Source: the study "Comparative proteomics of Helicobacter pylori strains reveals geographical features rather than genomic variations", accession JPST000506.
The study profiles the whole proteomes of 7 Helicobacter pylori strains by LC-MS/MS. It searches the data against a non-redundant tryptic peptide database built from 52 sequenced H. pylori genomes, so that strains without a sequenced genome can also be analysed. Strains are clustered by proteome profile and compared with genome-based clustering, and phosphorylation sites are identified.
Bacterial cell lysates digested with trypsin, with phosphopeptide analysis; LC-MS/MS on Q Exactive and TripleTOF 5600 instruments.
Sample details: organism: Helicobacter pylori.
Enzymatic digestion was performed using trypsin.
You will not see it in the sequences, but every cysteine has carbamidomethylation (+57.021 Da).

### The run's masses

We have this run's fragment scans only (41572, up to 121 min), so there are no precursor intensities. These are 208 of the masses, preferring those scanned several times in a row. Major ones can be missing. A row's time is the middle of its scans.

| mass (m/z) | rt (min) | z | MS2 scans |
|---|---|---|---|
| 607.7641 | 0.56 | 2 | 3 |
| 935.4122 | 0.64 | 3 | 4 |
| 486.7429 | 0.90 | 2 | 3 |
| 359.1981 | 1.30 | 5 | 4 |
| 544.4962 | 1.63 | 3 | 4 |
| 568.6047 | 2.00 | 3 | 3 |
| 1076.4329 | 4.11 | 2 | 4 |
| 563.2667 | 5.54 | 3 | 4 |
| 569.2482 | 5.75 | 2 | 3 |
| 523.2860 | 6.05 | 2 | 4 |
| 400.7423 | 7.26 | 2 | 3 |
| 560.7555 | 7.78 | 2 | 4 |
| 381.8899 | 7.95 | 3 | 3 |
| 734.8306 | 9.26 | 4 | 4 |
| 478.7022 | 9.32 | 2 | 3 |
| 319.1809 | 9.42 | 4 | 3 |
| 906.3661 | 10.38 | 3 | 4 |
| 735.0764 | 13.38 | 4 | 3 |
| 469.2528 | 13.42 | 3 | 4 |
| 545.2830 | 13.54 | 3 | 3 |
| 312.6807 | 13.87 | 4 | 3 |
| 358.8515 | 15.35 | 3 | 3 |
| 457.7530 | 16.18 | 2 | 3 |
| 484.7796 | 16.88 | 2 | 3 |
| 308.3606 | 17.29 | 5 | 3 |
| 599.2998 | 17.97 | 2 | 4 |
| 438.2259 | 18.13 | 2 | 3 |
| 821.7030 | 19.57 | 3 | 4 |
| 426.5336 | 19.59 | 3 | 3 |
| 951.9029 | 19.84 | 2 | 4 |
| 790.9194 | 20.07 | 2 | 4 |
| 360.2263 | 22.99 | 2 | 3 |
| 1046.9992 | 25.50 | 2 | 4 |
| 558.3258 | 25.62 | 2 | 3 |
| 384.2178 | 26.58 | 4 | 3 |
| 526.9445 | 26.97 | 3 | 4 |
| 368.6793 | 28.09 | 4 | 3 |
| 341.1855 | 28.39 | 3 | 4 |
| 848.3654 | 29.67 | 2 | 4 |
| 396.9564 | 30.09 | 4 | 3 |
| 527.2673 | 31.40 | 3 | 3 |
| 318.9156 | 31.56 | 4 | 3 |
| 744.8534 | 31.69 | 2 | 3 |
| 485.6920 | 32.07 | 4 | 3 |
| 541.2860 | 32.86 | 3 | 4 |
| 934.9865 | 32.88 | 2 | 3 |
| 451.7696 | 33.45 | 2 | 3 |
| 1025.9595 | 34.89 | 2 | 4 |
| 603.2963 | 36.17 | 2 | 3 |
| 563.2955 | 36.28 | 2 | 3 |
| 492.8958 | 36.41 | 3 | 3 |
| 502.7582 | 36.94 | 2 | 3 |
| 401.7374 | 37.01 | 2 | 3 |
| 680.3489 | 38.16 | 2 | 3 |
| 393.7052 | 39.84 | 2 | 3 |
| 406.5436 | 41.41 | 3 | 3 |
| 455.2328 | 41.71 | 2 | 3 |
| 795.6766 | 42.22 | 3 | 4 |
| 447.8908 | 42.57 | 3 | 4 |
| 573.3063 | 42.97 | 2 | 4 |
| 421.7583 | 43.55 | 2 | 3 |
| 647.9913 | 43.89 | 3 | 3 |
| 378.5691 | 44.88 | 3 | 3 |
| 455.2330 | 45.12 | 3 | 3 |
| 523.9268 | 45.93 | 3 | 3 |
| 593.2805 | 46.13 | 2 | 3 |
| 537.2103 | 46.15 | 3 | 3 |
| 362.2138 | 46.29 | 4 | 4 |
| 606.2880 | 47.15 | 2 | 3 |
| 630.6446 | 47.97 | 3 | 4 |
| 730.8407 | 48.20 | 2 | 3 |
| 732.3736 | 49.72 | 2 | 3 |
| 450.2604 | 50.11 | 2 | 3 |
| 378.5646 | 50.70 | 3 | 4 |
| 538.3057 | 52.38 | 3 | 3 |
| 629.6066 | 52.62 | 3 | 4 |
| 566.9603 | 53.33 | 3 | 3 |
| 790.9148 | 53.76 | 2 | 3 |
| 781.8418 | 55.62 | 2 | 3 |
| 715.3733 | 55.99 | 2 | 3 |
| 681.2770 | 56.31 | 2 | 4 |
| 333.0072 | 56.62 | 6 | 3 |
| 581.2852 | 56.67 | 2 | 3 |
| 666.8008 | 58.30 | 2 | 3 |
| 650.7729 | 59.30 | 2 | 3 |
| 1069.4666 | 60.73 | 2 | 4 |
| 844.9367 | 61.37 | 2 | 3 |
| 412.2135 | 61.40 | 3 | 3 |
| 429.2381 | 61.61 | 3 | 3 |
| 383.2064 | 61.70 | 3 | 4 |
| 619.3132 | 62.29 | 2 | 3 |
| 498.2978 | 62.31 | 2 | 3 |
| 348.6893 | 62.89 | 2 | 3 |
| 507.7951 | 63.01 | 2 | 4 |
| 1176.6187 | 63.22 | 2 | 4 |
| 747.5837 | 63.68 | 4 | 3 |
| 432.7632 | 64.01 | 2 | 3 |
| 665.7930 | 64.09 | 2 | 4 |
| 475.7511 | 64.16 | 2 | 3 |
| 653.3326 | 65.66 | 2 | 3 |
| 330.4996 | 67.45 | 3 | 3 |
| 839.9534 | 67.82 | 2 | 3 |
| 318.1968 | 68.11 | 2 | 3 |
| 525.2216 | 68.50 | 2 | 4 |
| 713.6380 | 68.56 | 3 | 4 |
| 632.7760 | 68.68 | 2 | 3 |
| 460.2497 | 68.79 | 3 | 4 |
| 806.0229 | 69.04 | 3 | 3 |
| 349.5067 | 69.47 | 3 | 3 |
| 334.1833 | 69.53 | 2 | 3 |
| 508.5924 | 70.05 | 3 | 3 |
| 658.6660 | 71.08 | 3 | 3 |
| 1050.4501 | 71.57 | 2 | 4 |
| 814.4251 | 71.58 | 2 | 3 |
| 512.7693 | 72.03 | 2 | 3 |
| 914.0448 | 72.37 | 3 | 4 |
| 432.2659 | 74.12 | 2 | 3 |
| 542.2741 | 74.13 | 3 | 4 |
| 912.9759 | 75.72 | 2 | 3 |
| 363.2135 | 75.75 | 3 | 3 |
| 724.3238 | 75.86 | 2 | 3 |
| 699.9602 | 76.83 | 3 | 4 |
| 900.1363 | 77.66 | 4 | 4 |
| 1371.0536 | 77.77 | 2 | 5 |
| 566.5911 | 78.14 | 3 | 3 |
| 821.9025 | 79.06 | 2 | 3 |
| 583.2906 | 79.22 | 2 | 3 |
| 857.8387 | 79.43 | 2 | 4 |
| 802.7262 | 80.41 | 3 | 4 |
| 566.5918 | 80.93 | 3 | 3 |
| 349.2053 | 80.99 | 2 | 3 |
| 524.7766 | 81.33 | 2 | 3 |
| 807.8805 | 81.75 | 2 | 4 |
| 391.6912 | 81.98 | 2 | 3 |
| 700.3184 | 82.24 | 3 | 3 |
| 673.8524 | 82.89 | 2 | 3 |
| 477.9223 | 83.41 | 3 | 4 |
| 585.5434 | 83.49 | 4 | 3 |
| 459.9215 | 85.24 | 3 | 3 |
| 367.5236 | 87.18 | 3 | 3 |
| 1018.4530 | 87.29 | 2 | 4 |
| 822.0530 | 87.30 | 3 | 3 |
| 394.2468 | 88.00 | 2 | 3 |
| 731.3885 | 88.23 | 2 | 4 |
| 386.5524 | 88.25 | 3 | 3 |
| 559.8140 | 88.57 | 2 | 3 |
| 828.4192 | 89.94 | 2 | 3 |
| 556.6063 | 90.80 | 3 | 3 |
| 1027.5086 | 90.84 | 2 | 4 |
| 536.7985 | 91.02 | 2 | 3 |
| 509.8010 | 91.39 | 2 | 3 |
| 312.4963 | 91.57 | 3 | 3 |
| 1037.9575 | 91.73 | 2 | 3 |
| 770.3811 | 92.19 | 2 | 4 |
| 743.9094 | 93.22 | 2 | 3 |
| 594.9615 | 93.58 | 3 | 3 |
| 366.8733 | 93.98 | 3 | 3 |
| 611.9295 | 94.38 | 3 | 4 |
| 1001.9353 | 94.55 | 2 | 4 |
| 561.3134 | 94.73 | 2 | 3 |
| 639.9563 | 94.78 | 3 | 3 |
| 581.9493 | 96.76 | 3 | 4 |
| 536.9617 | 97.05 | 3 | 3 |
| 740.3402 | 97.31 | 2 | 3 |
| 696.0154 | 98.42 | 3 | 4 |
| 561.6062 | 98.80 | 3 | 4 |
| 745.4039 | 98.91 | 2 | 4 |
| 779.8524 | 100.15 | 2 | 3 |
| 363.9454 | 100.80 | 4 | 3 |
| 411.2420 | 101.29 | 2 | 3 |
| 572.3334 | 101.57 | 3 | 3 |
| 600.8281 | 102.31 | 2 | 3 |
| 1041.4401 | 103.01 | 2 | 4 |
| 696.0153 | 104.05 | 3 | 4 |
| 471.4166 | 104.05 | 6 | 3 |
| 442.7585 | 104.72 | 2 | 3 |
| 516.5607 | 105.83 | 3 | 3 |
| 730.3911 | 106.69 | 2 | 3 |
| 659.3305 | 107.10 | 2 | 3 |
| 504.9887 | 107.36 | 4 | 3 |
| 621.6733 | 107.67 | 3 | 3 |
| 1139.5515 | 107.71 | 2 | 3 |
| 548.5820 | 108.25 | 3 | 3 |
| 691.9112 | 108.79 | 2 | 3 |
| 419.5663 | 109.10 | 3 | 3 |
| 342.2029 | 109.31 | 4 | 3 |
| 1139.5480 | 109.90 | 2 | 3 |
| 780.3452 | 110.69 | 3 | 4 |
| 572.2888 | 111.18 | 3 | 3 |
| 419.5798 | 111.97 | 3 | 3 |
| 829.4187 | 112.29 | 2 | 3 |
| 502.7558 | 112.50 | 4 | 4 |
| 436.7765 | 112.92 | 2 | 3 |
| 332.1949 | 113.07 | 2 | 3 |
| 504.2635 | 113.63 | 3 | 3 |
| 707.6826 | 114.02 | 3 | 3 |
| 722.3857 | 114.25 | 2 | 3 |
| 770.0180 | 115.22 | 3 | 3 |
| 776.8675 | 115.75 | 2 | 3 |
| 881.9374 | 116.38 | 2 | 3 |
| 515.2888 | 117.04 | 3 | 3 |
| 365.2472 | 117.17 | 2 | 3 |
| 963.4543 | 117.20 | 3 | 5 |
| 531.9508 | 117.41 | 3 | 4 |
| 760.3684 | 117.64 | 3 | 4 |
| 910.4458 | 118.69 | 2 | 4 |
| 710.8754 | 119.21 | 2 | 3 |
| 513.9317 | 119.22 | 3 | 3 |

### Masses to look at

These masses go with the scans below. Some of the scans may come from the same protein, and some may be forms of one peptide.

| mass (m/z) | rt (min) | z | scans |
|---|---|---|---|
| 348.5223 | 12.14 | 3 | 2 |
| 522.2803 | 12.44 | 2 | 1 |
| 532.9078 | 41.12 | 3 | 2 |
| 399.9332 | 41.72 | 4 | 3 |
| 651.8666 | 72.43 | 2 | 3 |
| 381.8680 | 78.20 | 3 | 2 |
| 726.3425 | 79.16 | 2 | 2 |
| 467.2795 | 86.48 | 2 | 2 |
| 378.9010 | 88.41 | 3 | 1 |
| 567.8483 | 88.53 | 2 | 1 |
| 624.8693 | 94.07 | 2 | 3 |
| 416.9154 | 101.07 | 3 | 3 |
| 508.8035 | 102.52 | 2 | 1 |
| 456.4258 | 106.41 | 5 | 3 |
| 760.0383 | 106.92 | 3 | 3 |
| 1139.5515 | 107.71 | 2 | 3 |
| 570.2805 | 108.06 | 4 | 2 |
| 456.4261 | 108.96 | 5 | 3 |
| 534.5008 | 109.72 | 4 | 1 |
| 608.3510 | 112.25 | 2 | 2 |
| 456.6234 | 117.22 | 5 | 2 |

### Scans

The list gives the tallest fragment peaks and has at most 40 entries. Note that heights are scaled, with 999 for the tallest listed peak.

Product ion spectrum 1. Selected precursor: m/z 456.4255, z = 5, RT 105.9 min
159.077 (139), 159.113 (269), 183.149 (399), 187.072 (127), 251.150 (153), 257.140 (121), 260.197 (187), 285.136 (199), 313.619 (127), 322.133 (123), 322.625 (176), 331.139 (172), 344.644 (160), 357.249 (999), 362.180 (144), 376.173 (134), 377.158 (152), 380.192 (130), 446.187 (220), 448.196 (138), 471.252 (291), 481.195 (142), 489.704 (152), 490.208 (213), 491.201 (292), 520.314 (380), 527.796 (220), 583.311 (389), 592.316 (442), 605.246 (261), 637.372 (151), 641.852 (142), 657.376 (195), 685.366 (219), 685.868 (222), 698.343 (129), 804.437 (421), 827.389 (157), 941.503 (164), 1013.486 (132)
Assigned peaks:
260.197	y2 +IK
357.249	y3 +P
520.314	y4 +Y
657.376	y5 +H
804.437	y6 +F
941.503	y7 +H
471.252	y7(2+)
527.796	y8(2+) +L
592.316	y9(2+) +E
641.852	y10(2+) +V
685.366	y11(2+) +S
583.311	y9-18(2+)
376.173	b3-18
377.158	b3-17
491.201	b4-17
605.246	b5-17
446.187	b8-18(2+)
489.704	b9-18(2+)
159.077	int. TG
187.072	int. GE
251.150	int. LH
257.140	int. HF-28
285.136	int. HF
362.180	int. ELH-18
380.192	int. ELH
448.196	int. FHY
685.868	y11(2+)+i
Putative peptide: QQHNNTGESVELHFHYPIK
ID confidence: 99%
Source protein: Neuraminyllactose-binding hemagglutinin (HPATCC43504_01196, A0AAD1G3T1)

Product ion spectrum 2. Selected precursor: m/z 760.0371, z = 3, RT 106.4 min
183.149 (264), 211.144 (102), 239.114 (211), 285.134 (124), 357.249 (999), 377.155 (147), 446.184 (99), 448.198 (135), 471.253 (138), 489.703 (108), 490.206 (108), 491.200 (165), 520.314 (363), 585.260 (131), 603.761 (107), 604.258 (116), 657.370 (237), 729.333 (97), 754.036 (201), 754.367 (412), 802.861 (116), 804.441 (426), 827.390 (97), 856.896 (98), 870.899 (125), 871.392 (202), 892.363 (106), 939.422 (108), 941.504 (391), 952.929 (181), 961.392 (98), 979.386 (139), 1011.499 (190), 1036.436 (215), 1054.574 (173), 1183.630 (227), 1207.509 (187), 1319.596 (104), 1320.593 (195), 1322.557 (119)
Same neutral mass as scan 1, in a different charge state. Recurring here: that scan's y3, y4, y5, y6, y7 and y7(2+).
Assigned peaks:
357.249	y3 +PIK
520.314	y4 +Y
657.370	y5 +H
804.441	y6 +F
941.504	y7 +H
471.253	y7(2+)
1054.574	y8 +L
1183.630	y9 +E
1011.499	y17(2+)
239.114	b2-18
377.155	b3-17
491.200	b4-17
604.258	b5-18
892.363	b8-17
446.184	b8-18(2+)
979.386	b9-17
489.703	b9-18(2+)
1207.509	b11-17
603.761	b11-18(2+)
1319.596	b12-18
1320.593	b12-17
729.333	b13-17(2+)
802.861	b14-17(2+)
870.899	b15-18(2+)
871.392	b15-17(2+)
952.929	b16-17(2+)
754.036	prec-18(3+)
754.367	prec-17(3+)
183.149	int. PI-28
211.144	int. PI
285.134	int. HF
448.198	int. FHY
585.260	int. HFHY
490.206	b9-18(2+)+i
Putative peptide: QQHNNTGESVELHFHYPIK
ID confidence: 90%
Source protein: Neuraminyllactose-binding hemagglutinin (HPATCC43504_01196, A0AAD1G3T1)

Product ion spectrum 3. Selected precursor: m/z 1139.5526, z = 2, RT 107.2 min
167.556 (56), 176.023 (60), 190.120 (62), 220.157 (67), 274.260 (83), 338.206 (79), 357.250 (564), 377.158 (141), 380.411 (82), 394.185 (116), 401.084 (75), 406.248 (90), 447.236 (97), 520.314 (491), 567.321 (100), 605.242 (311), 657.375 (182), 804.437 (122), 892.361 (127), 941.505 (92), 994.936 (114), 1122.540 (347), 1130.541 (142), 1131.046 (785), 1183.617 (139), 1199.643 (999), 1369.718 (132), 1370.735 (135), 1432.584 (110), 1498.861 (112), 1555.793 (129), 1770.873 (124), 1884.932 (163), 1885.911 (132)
Same neutral mass as scan 1, in a different charge state. Shared peaks include scan 1's y3, y4, y5, y6 and y7.
Assigned peaks:
357.250	y3 +PIK
520.314	y4 +Y
657.375	y5 +H
804.437	y6 +F
941.505	y7 +H
1183.617	y9 +EL
1369.718	y11 +SV
1555.793	y13 +GE
1770.873	y15 +NT
1884.932	y16 +N
394.185	b3 +QQH
377.158	b3-17
605.242	b5-17
892.361	b8-17
1130.541	prec-18(2+)
1131.046	prec-17(2+)
Putative peptide: QQHNNTGESVELHFHYPIK
ID confidence: 99%
Source protein: Neuraminyllactose-binding hemagglutinin (HPATCC43504_01196, A0AAD1G3T1)

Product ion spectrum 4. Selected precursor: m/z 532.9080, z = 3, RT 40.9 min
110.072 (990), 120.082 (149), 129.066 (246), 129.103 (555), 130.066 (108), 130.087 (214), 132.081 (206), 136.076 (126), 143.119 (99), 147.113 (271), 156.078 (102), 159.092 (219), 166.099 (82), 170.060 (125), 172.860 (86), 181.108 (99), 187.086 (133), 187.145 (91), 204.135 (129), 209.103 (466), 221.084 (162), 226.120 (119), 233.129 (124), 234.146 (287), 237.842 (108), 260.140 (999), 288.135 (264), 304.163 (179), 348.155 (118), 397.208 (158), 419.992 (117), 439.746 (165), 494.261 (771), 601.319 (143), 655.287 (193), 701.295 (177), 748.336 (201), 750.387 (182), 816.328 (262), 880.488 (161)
Assigned peaks:
147.113	y1 +K
234.146	y2 +S
397.208	y3 +Y
494.261	y4 +P
655.287	y10(2+)
748.336	y11(2+) +W
288.135	b2 +TW
129.103	y1-18
130.087	y1-17
260.140	a2
348.155	int. PYS
110.072	imm. H
136.076	imm. Y
159.092	imm. W
Putative peptide: TWDERYDHPYSK
ID confidence: 99%
Source protein: NADH-quinone oxidoreductase subunit N (nuoN, A0AAE7TRH1)

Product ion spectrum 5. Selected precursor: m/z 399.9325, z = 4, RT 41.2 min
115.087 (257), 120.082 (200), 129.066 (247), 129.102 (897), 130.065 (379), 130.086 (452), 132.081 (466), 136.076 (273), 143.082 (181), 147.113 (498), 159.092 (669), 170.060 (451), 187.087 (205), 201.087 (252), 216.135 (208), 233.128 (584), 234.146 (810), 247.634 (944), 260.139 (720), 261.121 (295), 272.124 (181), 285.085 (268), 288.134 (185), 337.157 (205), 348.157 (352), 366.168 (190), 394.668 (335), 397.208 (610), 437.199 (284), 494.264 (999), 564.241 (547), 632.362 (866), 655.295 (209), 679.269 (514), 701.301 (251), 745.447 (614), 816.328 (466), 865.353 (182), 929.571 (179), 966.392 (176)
Same neutral mass as scan 4, at another charge and at about the same time. Shared peaks include that scan's b2, y1, y2, y3, y4 and y10(2+).
Assigned peaks:
147.113	y1 +K
234.146	y2 +S
397.208	y3 +Y
494.264	y4 +P
247.634	y4(2+)
655.295	y10(2+)
437.199	y10(3+)
288.134	b2 +TW
966.392	b7
129.102	y1-18
130.086	y1-17
216.135	y2-18
260.139	a2
233.128	int. PY-28
261.121	int. PY
348.157	int. PYS
564.241	int. DERY
136.076	imm. Y
159.092	imm. W
Putative peptide: TWDERYDHPYSK
ID confidence: 99%
Source protein: NADH-quinone oxidoreductase subunit N (nuoN, A0AAE7TRH1)

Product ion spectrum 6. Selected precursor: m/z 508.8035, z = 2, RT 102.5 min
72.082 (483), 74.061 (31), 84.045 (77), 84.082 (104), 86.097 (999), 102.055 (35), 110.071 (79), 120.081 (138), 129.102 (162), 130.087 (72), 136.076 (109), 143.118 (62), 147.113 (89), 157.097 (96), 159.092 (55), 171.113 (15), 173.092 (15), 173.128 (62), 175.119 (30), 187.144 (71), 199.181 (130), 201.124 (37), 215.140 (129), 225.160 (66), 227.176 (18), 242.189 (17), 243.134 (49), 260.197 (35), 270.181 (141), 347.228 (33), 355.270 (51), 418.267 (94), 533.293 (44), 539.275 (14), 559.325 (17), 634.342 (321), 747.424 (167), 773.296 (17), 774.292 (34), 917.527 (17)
Assigned peaks:
147.113	y1 +K
260.197	y2 +L
347.228	y3 +S
418.267	y4 +A
533.293	y5 +D
634.342	y6 +T
747.424	y7 +I
917.527	y9 +GL
157.097	b2 +VG
270.181	b3 +L
130.087	y1-17
129.102	a2
242.189	a3
143.118	int. GL-28
171.113	int. GL
173.128	int. SL-28
187.144	int. IT-28
199.181	int. LI-28
201.124	int. SL
215.140	int. IT
227.176	int. LI
72.082	imm. V
74.061	imm. T
84.082	imm. K-17
86.097	imm. L/I
Putative peptide: VGLITDASLK
ID confidence: 99%
Source protein: Sec-independent protein translocase protein TatC (tatC, O25701)

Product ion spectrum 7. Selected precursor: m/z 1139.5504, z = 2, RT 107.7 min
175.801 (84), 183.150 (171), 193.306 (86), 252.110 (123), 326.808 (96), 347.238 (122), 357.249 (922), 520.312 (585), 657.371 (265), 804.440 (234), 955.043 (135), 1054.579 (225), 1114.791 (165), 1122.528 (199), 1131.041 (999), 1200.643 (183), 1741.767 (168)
Same neutral mass as scan 2, in a different charge state. Shared peaks include that scan's y3, y4, y5, y6 and y8.
Assigned peaks:
357.249	y3 +PIK
520.312	y4 +Y
657.371	y5 +H
804.440	y6 +F
1054.579	y8 +LH
1741.767	b15-17
1131.041	prec-17(2+)
252.110	int. HN
Putative peptide: QQHNNTGESVELHFHYPIK
ID confidence: 90%
Source protein: Neuraminyllactose-binding hemagglutinin (HPATCC43504_01196, A0AAD1G3T1)

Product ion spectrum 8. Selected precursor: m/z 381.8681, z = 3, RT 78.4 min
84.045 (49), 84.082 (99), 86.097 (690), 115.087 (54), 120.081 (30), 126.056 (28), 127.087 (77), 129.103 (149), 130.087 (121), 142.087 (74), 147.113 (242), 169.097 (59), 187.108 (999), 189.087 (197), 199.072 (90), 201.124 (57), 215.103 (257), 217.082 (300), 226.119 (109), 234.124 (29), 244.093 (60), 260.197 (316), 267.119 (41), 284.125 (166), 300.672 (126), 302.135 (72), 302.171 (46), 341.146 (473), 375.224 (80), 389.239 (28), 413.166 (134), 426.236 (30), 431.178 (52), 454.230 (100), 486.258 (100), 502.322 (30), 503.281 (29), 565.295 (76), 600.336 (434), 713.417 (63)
Assigned peaks:
147.113	y1 +K
260.197	y2 +I
375.224	y3 +D
503.281	y4 +Q
600.336	y5 +P
300.672	y5(2+)
713.417	y6 +I
215.103	b2 +DV
302.135	b3 +S
431.178	b4 +E
129.103	y1-18
130.087	y1-17
486.258	y4-17
284.125	b3-18
413.166	b4-18
187.108	a2
189.087	int. SE-28
199.072	int. SE-18
217.082	int. SE
226.119	int. PQ
244.093	int. QD
341.146	int. PQD
454.230	int. IPQD
84.045	imm. E-18
84.082	imm. K-17
86.097	imm. L/I
Putative peptide: DVSEIPQDIK
ID confidence: 99%
Source protein: a variant or close relative of Neuraminyllactose-binding hemagglutinin (HPATCC43504_01196, A0AAD1G3T1)

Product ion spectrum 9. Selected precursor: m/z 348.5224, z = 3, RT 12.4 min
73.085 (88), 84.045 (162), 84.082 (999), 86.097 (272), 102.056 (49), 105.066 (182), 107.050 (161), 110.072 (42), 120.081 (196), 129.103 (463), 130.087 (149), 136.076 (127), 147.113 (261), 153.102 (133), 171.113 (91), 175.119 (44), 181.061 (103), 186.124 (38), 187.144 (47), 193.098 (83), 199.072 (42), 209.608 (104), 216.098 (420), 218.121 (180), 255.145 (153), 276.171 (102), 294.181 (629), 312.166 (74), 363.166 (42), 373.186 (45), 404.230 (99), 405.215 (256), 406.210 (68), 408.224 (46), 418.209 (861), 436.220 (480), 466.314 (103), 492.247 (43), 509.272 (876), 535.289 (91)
Assigned peaks:
147.113	y1 +K
294.181	y2 +F
509.272	y4 +SQ
186.124	b2 +KG
436.220	b4 +YS
535.289	b5 +V
129.103	y1-18
130.087	y1-17
276.171	y2-18
404.230	y3-18
405.215	y3-17
492.247	y4-17
418.209	b4-18
209.608	b4-18(2+)
408.224	a4
216.098	int. SQ
363.166	int. SQF
84.045	imm. Q-17
84.082	imm. K-17
120.081	imm. F
136.076	imm. Y
Putative peptide: KGYSVSQFK
ID confidence: 99%
Source protein: Neuraminyllactose-binding hemagglutinin (HPATCC43504_01196, A0AAD1G3T1)

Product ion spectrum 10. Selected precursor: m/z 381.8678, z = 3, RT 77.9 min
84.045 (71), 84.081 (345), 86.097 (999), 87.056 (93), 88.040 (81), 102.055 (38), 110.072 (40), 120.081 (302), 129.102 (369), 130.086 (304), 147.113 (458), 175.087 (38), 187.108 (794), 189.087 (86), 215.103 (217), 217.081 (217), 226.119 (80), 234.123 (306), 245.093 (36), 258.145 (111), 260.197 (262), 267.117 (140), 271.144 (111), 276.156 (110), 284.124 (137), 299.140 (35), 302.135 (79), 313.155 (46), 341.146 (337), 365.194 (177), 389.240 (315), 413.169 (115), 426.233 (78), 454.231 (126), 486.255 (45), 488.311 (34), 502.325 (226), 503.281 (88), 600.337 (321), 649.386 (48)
Same precursor as scan 8. The peaks in common include that scan's b2, b3, y1, y2, y4 and y5.
Assigned peaks:
147.113	y1 +K
260.197	y2 +I
503.281	y4 +QD
600.337	y5 +P
215.103	b2 +DV
302.135	b3 +S
129.102	y1-18
130.086	y1-17
486.255	y4-17
284.124	b3-18
413.169	b4-18
88.040	a1
187.108	a2
189.087	int. SE-28
217.081	int. SE
226.119	int. PQ
341.146	int. PQD
454.231	int. IPQD
84.045	imm. E-18
84.081	imm. K-17
86.097	imm. L/I
102.055	imm. E
Putative peptide: DVSEIPQDIK
ID confidence: 99%
Source protein: a variant or close relative of Neuraminyllactose-binding hemagglutinin (HPATCC43504_01196, A0AAD1G3T1)

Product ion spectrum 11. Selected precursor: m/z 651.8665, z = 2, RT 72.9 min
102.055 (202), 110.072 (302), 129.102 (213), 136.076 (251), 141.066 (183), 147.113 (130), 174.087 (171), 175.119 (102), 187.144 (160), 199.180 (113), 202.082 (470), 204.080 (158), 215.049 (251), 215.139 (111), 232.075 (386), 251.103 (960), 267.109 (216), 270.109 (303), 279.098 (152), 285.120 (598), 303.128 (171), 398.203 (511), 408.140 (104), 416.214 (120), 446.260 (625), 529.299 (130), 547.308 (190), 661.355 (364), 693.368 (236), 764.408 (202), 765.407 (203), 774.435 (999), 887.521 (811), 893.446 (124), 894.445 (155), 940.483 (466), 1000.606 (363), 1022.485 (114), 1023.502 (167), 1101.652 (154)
Assigned peaks:
147.113	y1 +K
446.260	y4 +PTT
547.308	y5 +T
661.355	y6 +N
774.435	y7 +L
887.521	y8 +I
1000.606	y9 +L
1101.652	y10 +T
202.082	b2 +NS
303.128	b3 +T
416.214	b4 +L
529.299	b5 +I
129.102	y1-18
285.120	b3-18
398.203	b4-18
174.087	a2
187.144	int. TL-28
215.139	int. TL
Putative peptide: NSTLILNTPTTK
ID confidence: 99%
Source protein: IS701 family transposase (F7218_07285, A0A7K1P217)
Further peaks fit a co-eluting peptide: DYEEAGNYAIR, charge 2, m/z 650.79; its peaks: y1 175.119, b2 279.098, b3 408.140, y6 693.368, y7 764.408, y8 893.446, y9 1022.485

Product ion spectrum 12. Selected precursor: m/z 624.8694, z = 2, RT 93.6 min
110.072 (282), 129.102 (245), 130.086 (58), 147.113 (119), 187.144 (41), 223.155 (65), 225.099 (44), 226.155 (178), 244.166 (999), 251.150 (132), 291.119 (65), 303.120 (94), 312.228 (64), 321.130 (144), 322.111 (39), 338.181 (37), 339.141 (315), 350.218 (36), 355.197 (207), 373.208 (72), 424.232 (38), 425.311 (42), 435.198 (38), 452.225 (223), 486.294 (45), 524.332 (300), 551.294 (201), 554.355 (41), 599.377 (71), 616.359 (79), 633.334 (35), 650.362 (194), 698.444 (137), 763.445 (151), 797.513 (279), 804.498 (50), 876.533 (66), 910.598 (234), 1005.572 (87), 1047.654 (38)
Assigned peaks:
147.113	y1 +K
244.166	y2 +P
373.208	y3 +E
486.294	y4 +I
599.377	y5 +L
698.444	y6 +V
797.513	y7 +V
910.598	y8 +L
1047.654	y9 +H
524.332	y9(2+)
339.141	b3 +NSH
452.225	b4 +L
551.294	b5 +V
650.362	b6 +V
763.445	b7 +L
876.533	b8 +I
1005.572	b9 +E
129.102	y1-18
130.086	y1-17
226.155	y2-18
355.197	y3-18
321.130	b3-18
322.111	b3-17
435.198	b4-17
633.334	b6-17
424.232	a4
616.359	prec-17(2+)
223.155	int. HL-28
225.099	int. SH
251.150	int. HL
312.228	int. LVV
338.181	int. SHL
350.218	int. HLV
425.311	int. LVVL
110.072	imm. H
Putative peptide: NSHLVVLIEPK
ID confidence: 99%
Source protein: Neuraminyllactose-binding hemagglutinin (HPATCC43504_01196, A0AAD1G3T1)

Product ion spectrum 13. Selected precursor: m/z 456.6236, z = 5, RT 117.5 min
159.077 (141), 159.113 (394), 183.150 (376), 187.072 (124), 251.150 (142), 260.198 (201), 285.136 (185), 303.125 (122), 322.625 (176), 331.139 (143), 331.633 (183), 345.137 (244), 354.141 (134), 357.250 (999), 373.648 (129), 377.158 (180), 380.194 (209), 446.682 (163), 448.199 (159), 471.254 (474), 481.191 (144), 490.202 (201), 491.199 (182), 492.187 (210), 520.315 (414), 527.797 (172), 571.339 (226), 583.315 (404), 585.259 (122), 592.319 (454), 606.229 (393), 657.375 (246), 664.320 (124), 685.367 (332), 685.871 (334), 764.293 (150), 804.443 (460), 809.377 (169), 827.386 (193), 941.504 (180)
Relative to scan 1, this peptide measures about 0.99 Da heavier. Recurring here: that scan's y4, y5, y6, y7, y7(2+), y8(2+), y9(2+) and y11(2+).
Assigned peaks:
260.198	y2 +IK
357.250	y3 +P
520.315	y4 +Y
657.375	y5 +H
804.443	y6 +F
941.504	y7 +H
471.254	y7(2+)
527.797	y8(2+) +L
592.319	y9(2+) +E
685.367	y11(2+) +SV
583.315	y9-18(2+)
377.158	b3-17
491.199	b4-18
492.187	b4-17
606.229	b5-17
303.125	b5-18(2+)
354.141	b6-17(2+)
764.293	b7-17
446.682	b8-18(2+)
490.202	b9-18(2+)
159.077	int. TG
187.072	int. GE
251.150	int. LH
285.136	int. HF
380.194	int. ELH
448.199	int. FHY
585.259	int. HFHY
685.871	y11(2+)+i
Putative peptide: QQHN(+0.98)NTGESVELHFHYPIK
ID confidence: 50%
Lower-ranked matches: QQHNN(+0.98)TGESVELHFHYPIK [20%]; QQ(+0.98)HNNTGESVELHFHYPIK [20%]; Q(+0.98)QHNNTGESVELHFHYPIK [5%]
The peaks do not settle the modification site.
Source protein: Neuraminyllactose-binding hemagglutinin (HPATCC43504_01196, A0AAD1G3T1)

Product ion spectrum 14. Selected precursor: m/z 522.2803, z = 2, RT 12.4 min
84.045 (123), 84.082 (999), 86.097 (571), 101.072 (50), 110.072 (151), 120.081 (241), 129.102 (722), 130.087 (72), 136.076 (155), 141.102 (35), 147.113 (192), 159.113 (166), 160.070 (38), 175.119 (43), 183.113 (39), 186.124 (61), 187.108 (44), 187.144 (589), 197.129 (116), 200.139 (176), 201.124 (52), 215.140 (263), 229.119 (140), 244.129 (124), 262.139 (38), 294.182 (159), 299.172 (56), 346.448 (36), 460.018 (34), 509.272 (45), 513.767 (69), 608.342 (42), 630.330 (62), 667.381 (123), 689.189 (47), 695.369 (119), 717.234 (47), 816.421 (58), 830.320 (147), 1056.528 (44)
The same neutral mass as scan 9, at another charge and at about the same time. The peaks in common include scan 9's b2, y1, y2 and y4.
Assigned peaks:
147.113	y1 +K
294.182	y2 +F
509.272	y4 +SQ
608.342	y5 +V
695.369	y6 +S
186.124	b2 +KG
129.102	y1-18
130.087	y1-17
513.767	prec-17(2+)
84.045	imm. Q-17
84.082	imm. K-17
101.072	imm. Q
120.081	imm. F
136.076	imm. Y
Putative peptide: KGYSVSQFK
ID confidence: 99%
Source protein: Neuraminyllactose-binding hemagglutinin (HPATCC43504_01196, A0AAD1G3T1)

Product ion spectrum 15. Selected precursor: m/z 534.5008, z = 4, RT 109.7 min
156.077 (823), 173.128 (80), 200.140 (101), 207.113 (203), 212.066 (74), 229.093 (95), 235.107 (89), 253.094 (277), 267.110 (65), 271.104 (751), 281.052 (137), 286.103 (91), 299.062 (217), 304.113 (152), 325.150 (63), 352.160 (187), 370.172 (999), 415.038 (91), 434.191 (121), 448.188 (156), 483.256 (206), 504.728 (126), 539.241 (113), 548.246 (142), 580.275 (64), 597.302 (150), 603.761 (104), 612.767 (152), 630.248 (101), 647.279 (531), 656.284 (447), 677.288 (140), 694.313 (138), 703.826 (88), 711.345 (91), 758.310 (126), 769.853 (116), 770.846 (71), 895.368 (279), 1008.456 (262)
Assigned peaks: no assignments
Putative peptide: not identified

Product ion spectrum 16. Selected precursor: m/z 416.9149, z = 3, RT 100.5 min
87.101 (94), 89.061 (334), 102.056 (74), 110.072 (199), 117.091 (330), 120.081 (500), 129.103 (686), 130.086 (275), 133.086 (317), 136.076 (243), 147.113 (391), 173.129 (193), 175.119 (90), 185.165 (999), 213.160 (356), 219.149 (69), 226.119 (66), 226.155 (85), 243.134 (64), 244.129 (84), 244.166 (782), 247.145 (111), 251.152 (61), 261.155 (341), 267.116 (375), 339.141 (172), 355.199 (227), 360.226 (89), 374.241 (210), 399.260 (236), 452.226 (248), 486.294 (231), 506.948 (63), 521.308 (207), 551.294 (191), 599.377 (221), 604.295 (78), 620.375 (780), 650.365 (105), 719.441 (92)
Same neutral mass as scan 12, at another charge, but 7 min later. The peaks in common include scan 12's b3, b4, b5, b6, y1, y2, y4 and y5.
Assigned peaks:
147.113	y1 +K
244.166	y2 +P
486.294	y4 +IE
599.377	y5 +L
399.260	y7(2+) +VV
339.141	b3 +NSH
452.226	b4 +L
551.294	b5 +V
650.365	b6 +V
129.103	y1-18
130.086	y1-17
226.155	y2-18
355.199	y3-18
102.056	imm. E
110.072	imm. H
Putative peptide: NSHLVVLIEPK
ID confidence: 99%
Source protein: Neuraminyllactose-binding hemagglutinin (HPATCC43504_01196, A0AAD1G3T1)

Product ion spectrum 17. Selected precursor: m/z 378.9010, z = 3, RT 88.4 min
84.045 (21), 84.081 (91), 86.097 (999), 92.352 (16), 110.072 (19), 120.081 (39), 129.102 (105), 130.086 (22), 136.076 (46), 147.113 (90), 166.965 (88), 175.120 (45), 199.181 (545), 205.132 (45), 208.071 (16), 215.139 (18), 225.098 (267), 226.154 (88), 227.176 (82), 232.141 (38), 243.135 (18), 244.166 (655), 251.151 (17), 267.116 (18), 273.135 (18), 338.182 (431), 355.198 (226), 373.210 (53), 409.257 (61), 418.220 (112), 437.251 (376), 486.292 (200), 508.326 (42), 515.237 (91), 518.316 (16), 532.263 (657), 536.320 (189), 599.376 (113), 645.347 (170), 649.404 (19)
Against scan 16, the neutral mass is about 114.04 Da lighter. Recurring here: that scan's y1, y2, y4 and y5. Shifted by that mass: scan 16's b3 to 225.098 (b2 here), b4 to 338.182 (b3 here), b5 to 437.251 (b4 here), b6 to 536.320 (b5 here).
Assigned peaks:
147.113	y1 +K
244.166	y2 +P
373.210	y3 +E
486.292	y4 +I
599.376	y5 +L
225.098	b2 +SH
338.182	b3 +L
437.251	b4 +V
536.320	b5 +V
649.404	b6 +L
129.102	y1-18
130.086	y1-17
226.154	y2-18
355.198	y3-18
409.257	a4
508.326	a5
199.181	int. LI-28
215.139	int. IE-28
227.176	int. LI
243.135	int. IE
251.151	int. HL
84.045	imm. E-18
84.081	imm. K-17
86.097	imm. L/I
110.072	imm. H
Putative peptide: SHLVVLIEPK
ID confidence: 99%
Source protein: Neuraminyllactose-binding hemagglutinin (HPATCC43504_01196, A0AAD1G3T1)

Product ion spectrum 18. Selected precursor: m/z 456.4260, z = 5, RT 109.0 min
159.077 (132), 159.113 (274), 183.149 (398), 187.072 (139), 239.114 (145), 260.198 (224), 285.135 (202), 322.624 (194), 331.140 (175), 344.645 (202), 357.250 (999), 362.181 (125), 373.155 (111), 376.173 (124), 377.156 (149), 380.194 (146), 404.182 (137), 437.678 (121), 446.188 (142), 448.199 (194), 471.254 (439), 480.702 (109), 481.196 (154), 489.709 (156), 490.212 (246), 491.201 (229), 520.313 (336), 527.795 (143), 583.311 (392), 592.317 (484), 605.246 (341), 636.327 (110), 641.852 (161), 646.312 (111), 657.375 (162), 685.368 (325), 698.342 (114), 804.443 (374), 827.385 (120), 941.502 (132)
The same precursor as scan 1, but 3 min later. Recurring here: that scan's y5, y6, y7, y7(2+), y8(2+), y9(2+), y10(2+) and y11(2+).
Assigned peaks:
260.198	y2 +IK
357.250	y3 +P
520.313	y4 +Y
657.375	y5 +H
804.443	y6 +F
941.502	y7 +H
471.254	y7(2+)
527.795	y8(2+) +L
592.317	y9(2+) +E
641.852	y10(2+) +V
685.368	y11(2+) +S
583.311	y9-18(2+)
239.114	b2-18
376.173	b3-18
377.156	b3-17
490.212	b4-18
491.201	b4-17
605.246	b5-17
446.188	b8-18(2+)
489.709	b9-18(2+)
159.077	int. TG
187.072	int. GE
285.135	int. HF
362.181	int. ELH-18
380.194	int. ELH
448.199	int. FHY
Putative peptide: QQHNNTGESVELHFHYPIK
ID confidence: 99%
Source protein: Neuraminyllactose-binding hemagglutinin (HPATCC43504_01196, A0AAD1G3T1)

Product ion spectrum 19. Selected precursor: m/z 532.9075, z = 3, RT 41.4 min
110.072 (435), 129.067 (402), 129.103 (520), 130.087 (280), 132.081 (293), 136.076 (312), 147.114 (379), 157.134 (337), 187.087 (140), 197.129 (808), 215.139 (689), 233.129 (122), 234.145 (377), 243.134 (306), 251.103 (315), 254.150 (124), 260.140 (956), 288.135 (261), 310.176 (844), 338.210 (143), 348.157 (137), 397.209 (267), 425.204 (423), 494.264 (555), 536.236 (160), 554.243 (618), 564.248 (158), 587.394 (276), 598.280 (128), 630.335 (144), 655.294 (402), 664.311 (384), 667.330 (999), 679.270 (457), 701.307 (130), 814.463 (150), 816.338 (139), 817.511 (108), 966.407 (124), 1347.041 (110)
Same neutral mass as scan 5, in a different charge state and at about the same time. Recurring here: that scan's b2, b7, y1, y2, y3, y4 and y10(2+).
Assigned peaks:
147.114	y1 +K
234.145	y2 +S
397.209	y3 +Y
494.264	y4 +P
655.294	y10(2+)
288.135	b2 +TW
966.407	b7
129.103	y1-18
130.087	y1-17
260.140	a2
348.157	int. PYS
110.072	imm. H
136.076	imm. Y
Putative peptide: TWDERYDHPYSK
ID confidence: 99%
Source protein: NADH-quinone oxidoreductase subunit N (nuoN, A0AAE7TRH1)

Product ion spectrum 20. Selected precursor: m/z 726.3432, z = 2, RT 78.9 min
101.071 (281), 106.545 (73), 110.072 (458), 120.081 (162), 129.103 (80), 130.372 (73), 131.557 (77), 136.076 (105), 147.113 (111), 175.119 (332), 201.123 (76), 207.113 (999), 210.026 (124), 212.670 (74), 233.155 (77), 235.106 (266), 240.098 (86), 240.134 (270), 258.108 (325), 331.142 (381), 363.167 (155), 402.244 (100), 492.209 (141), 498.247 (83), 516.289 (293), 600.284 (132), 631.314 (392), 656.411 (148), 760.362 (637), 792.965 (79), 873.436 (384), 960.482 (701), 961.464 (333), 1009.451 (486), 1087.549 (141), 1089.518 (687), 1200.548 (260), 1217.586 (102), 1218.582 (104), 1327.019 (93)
Assigned peaks:
175.119	y1 +R
402.244	y3 +QV
516.289	y4 +N
631.314	y5 +D
760.362	y6 +E
873.436	y7 +L
960.482	y8 +S
1089.518	y9 +E
1217.586	y10 +Q
235.106	b2 +SF
363.167	b3 +Q
492.209	b4 +E
1200.548	y10-17
600.284	y10-18(2+)
207.113	a2
201.123	int. SL
240.098	int. QE-18
258.108	int. QE
101.071	imm. Q
120.081	imm. F
1218.582	y10+i
Putative peptide: SFQESLEDNQVR
ID confidence: 99%
Source protein: IS701 family transposase (F7218_07285, A0A7K1P217)

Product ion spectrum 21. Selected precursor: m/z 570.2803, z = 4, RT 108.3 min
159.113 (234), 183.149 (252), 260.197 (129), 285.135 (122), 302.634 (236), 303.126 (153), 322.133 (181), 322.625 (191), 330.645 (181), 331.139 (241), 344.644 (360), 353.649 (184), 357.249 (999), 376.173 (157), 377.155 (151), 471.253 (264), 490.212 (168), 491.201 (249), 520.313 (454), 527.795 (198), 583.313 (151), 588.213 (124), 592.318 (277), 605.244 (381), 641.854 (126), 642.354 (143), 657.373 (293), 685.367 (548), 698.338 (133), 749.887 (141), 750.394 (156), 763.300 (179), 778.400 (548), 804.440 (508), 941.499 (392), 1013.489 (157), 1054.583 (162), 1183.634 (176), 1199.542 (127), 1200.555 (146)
Same neutral mass as scan 1, in a different charge state, but 2 min later. Shared peaks include scan 1's y5, y6, y7, y7(2+), y8(2+), y9(2+), y10(2+) and y11(2+).
Assigned peaks:
260.197	y2 +IK
357.249	y3 +P
520.313	y4 +Y
657.373	y5 +H
804.440	y6 +F
941.499	y7 +H
471.253	y7(2+)
1054.583	y8 +L
527.795	y8(2+)
1183.634	y9 +E
592.318	y9(2+)
641.854	y10(2+) +V
685.367	y11(2+) +S
749.887	y12(2+) +E
778.400	y13(2+) +G
583.313	y9-18(2+)
376.173	b3-18
377.155	b3-17
490.212	b4-18
491.201	b4-17
605.244	b5-17
302.634	b5-18(2+)
303.126	b5-17(2+)
353.649	b6-17(2+)
285.135	int. HF
642.354	y10(2+)+i
750.394	y12(2+)+i
Putative peptide: QQHNNTGESVELHFHYPIK
ID confidence: 99%
Source protein: Neuraminyllactose-binding hemagglutinin (HPATCC43504_01196, A0AAD1G3T1)

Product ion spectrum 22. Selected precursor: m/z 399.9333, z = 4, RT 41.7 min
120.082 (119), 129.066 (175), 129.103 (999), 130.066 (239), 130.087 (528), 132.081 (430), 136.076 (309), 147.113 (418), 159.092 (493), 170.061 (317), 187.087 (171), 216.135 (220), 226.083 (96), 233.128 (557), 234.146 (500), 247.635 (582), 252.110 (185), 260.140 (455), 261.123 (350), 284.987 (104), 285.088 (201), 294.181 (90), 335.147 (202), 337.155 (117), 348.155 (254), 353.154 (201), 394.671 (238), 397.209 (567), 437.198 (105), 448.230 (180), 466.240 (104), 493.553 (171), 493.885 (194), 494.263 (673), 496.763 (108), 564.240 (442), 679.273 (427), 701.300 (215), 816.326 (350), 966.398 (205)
The same neutral mass as scan 4, in a different charge state. Recurring here: that scan's y1, y2, y3 and y4.
Assigned peaks:
147.113	y1 +K
234.146	y2 +S
397.209	y3 +Y
494.263	y4 +P
247.635	y4(2+)
437.198	y10(3+)
966.398	b7
129.103	y1-18
130.087	y1-17
216.135	y2-18
260.140	a2
233.128	int. PY-28
261.123	int. PY
348.155	int. PYS
564.240	int. DERY
136.076	imm. Y
159.092	imm. W
Putative peptide: TWDERYDHPYSK
ID confidence: 99%
Source protein: NADH-quinone oxidoreductase subunit N (nuoN, A0AAE7TRH1)

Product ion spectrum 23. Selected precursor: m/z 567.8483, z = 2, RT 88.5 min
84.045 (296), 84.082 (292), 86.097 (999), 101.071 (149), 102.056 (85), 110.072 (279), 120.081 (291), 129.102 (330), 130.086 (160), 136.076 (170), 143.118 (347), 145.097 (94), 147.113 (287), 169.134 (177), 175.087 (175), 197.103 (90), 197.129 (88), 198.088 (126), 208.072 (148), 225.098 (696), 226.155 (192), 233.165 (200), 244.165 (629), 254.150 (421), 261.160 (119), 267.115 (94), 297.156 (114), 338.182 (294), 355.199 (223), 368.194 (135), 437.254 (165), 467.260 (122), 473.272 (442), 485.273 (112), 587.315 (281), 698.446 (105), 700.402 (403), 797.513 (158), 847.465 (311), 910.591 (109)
The same neutral mass as scan 17, at another charge and at about the same time. Recurring here: scan 17's b2, b3, b4, y1 and y2.
Assigned peaks:
147.113	y1 +K
244.165	y2 +P
698.446	y6
797.513	y7 +V
910.591	y8 +L
225.098	b2 +SH
338.182	b3 +L
437.254	b4 +V
129.102	y1-18
130.086	y1-17
226.155	y2-18
355.199	y3-18
197.103	a2
84.045	imm. E-18
84.082	imm. K-17
86.097	imm. L/I
102.056	imm. E
110.072	imm. H
Putative peptide: SHLVVLIEPK
ID confidence: 99%
Source protein: Neuraminyllactose-binding hemagglutinin (HPATCC43504_01196, A0AAD1G3T1)

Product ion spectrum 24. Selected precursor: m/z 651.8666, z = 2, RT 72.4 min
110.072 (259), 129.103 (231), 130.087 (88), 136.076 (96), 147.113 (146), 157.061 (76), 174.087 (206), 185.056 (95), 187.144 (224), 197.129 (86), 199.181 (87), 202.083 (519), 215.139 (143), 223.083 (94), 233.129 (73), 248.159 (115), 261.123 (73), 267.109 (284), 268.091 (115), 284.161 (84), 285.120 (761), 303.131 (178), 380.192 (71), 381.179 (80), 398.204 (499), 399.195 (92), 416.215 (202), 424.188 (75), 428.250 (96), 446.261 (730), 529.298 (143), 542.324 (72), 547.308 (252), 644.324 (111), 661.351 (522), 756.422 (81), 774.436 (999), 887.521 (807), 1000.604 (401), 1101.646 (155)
Same precursor as scan 11. The peaks in common include that scan's y1, y4, y5, y6, y7, y8, y9 and y10.
Assigned peaks:
147.113	y1 +K
248.159	y2 +T
446.261	y4 +PT
547.308	y5 +T
661.351	y6 +N
774.436	y7 +L
887.521	y8 +I
1000.604	y9 +L
1101.646	y10 +T
202.083	b2 +NS
303.131	b3 +T
416.215	b4 +L
529.298	b5 +I
756.422	b7 +LN
129.103	y1-18
130.087	y1-17
428.250	y4-18
644.324	y6-17
542.324	y10-18(2+)
185.056	b2-17
285.120	b3-18
398.204	b4-18
174.087	a2
187.144	int. TL-28
197.129	int. TL-18
215.139	int. TL
Putative peptide: NSTLILNTPTTK
ID confidence: 99%
Source protein: IS701 family transposase (F7218_07285, A0A7K1P217)

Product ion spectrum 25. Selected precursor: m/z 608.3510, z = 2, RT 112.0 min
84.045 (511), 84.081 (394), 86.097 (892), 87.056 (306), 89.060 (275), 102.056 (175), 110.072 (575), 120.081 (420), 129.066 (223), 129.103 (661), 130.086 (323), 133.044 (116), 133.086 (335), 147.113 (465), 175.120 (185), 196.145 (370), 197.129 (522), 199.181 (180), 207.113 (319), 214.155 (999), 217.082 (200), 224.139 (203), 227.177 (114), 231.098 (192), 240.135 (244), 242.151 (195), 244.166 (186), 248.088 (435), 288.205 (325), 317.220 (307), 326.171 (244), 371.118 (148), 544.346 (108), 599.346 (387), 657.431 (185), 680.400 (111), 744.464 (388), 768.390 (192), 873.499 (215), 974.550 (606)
Assigned peaks:
147.113	y1 +K
317.220	y3 +AV
544.346	y5 +NI
657.431	y6 +L
744.464	y7 +S
873.499	y8 +E
974.550	y9 +T
242.151	b2 +QI
129.103	y1-18
130.086	y1-17
224.139	b2-18
326.171	b3-17
768.390	b7-18
214.155	a2
599.346	prec-18(2+)
217.082	int. ES
231.098	int. TE
84.045	imm. E-18
84.081	imm. K-17
86.097	imm. L/I
87.056	imm. N
102.056	imm. E
Putative peptide: QITESLNIAVK
ID confidence: 99%
Source protein: IS701 family transposase (F7218_07285, A0A7K1P217)

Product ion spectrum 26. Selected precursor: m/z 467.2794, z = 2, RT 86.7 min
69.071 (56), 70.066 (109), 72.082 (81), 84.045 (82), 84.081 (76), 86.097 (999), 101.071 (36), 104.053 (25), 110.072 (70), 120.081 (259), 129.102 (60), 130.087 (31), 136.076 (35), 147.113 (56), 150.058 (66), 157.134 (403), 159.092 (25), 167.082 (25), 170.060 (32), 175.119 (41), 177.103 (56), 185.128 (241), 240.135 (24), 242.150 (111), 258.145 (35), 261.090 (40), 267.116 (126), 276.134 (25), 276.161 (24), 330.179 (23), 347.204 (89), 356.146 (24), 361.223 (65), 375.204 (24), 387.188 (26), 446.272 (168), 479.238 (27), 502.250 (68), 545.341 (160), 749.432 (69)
Assigned peaks:
175.119	y1 +R
347.204	y3 +AT
446.272	y4 +V
545.341	y5 +V
749.432	y7 +GF
185.128	b2 +IA
242.150	b3 +G
330.179	y3-17
157.134	a2
276.134	int. AGF
375.204	int. AGFV
72.082	imm. V
86.097	imm. L/I
120.081	imm. F
Putative peptide: IAGFVVATR
ID confidence: 99%
Source protein: NADH-quinone oxidoreductase subunit N (nuoN, A0AAE7TRH1)

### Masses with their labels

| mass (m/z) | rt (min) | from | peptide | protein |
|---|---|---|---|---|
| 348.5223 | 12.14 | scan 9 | KGYSVSQFK | Neuraminyllactose-binding hemagglutinin (A0AAD1G3T1) |
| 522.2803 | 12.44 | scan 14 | KGYSVSQFK | Neuraminyllactose-binding hemagglutinin (A0AAD1G3T1) |
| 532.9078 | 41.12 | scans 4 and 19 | TWDERYDHPYSK | nuoN |
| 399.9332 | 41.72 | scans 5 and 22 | TWDERYDHPYSK | nuoN |
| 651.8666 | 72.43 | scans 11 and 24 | NSTLILNTPTTK | IS701 family transposase (A0A7K1P217) |
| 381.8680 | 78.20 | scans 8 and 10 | DVSEIPQDIK | a variant or close relative of Neuraminyllactose-binding hemagglutinin (A0AAD1G3T1) |
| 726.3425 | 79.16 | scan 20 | SFQESLEDNQVR | IS701 family transposase (A0A7K1P217) |
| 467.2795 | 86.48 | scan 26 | IAGFVVATR | nuoN |
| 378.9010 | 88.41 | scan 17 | SHLVVLIEPK | Neuraminyllactose-binding hemagglutinin (A0AAD1G3T1) |
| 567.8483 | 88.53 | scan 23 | SHLVVLIEPK | Neuraminyllactose-binding hemagglutinin (A0AAD1G3T1) |
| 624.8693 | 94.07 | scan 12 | NSHLVVLIEPK | Neuraminyllactose-binding hemagglutinin (A0AAD1G3T1) |
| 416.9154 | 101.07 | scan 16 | NSHLVVLIEPK | Neuraminyllactose-binding hemagglutinin (A0AAD1G3T1) |
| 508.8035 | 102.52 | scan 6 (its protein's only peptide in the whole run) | VGLITDASLK | tatC (rests on one peptide) |
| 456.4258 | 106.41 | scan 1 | QQHNNTGESVELHFHYPIK | Neuraminyllactose-binding hemagglutinin (A0AAD1G3T1) |
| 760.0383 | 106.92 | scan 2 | QQHNNTGESVELHFHYPIK | Neuraminyllactose-binding hemagglutinin (A0AAD1G3T1) |
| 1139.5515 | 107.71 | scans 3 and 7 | QQHNNTGESVELHFHYPIK | Neuraminyllactose-binding hemagglutinin (A0AAD1G3T1) |
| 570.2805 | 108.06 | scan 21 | QQHNNTGESVELHFHYPIK | Neuraminyllactose-binding hemagglutinin (A0AAD1G3T1) |
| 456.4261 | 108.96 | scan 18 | QQHNNTGESVELHFHYPIK | Neuraminyllactose-binding hemagglutinin (A0AAD1G3T1) |
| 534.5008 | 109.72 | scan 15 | unassigned | - |
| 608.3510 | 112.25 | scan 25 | QITESLNIAVK | IS701 family transposase (A0A7K1P217) |
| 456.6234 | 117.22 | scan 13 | QQHN(+0.98)NTGESVELHFHYPIK (site uncertain) | Neuraminyllactose-binding hemagglutinin (A0AAD1G3T1) |

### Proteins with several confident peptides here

- Scans 1, 2, 3, 7, 8, 9, 10, 12, 13, 14, 16, 17, 18, 21 and 23: 5 peptides of Neuraminyllactose-binding hemagglutinin (HPATCC43504_01196, A0AAD1G3T1) or of its close relatives.
- Scans 4, 5, 19, 22 and 26: 2 peptides of NADH-quinone oxidoreductase subunit N (nuoN, A0AAE7TRH1). These scans cover residues 256-264 and 359-370 of its 492 residues.
- Scans 11, 20, 24 and 25: 3 peptides of IS701 family transposase (F7218_07285, A0A7K1P217). These scans cover residues 254-264, 290-301 and 393-404 of its 429 residues.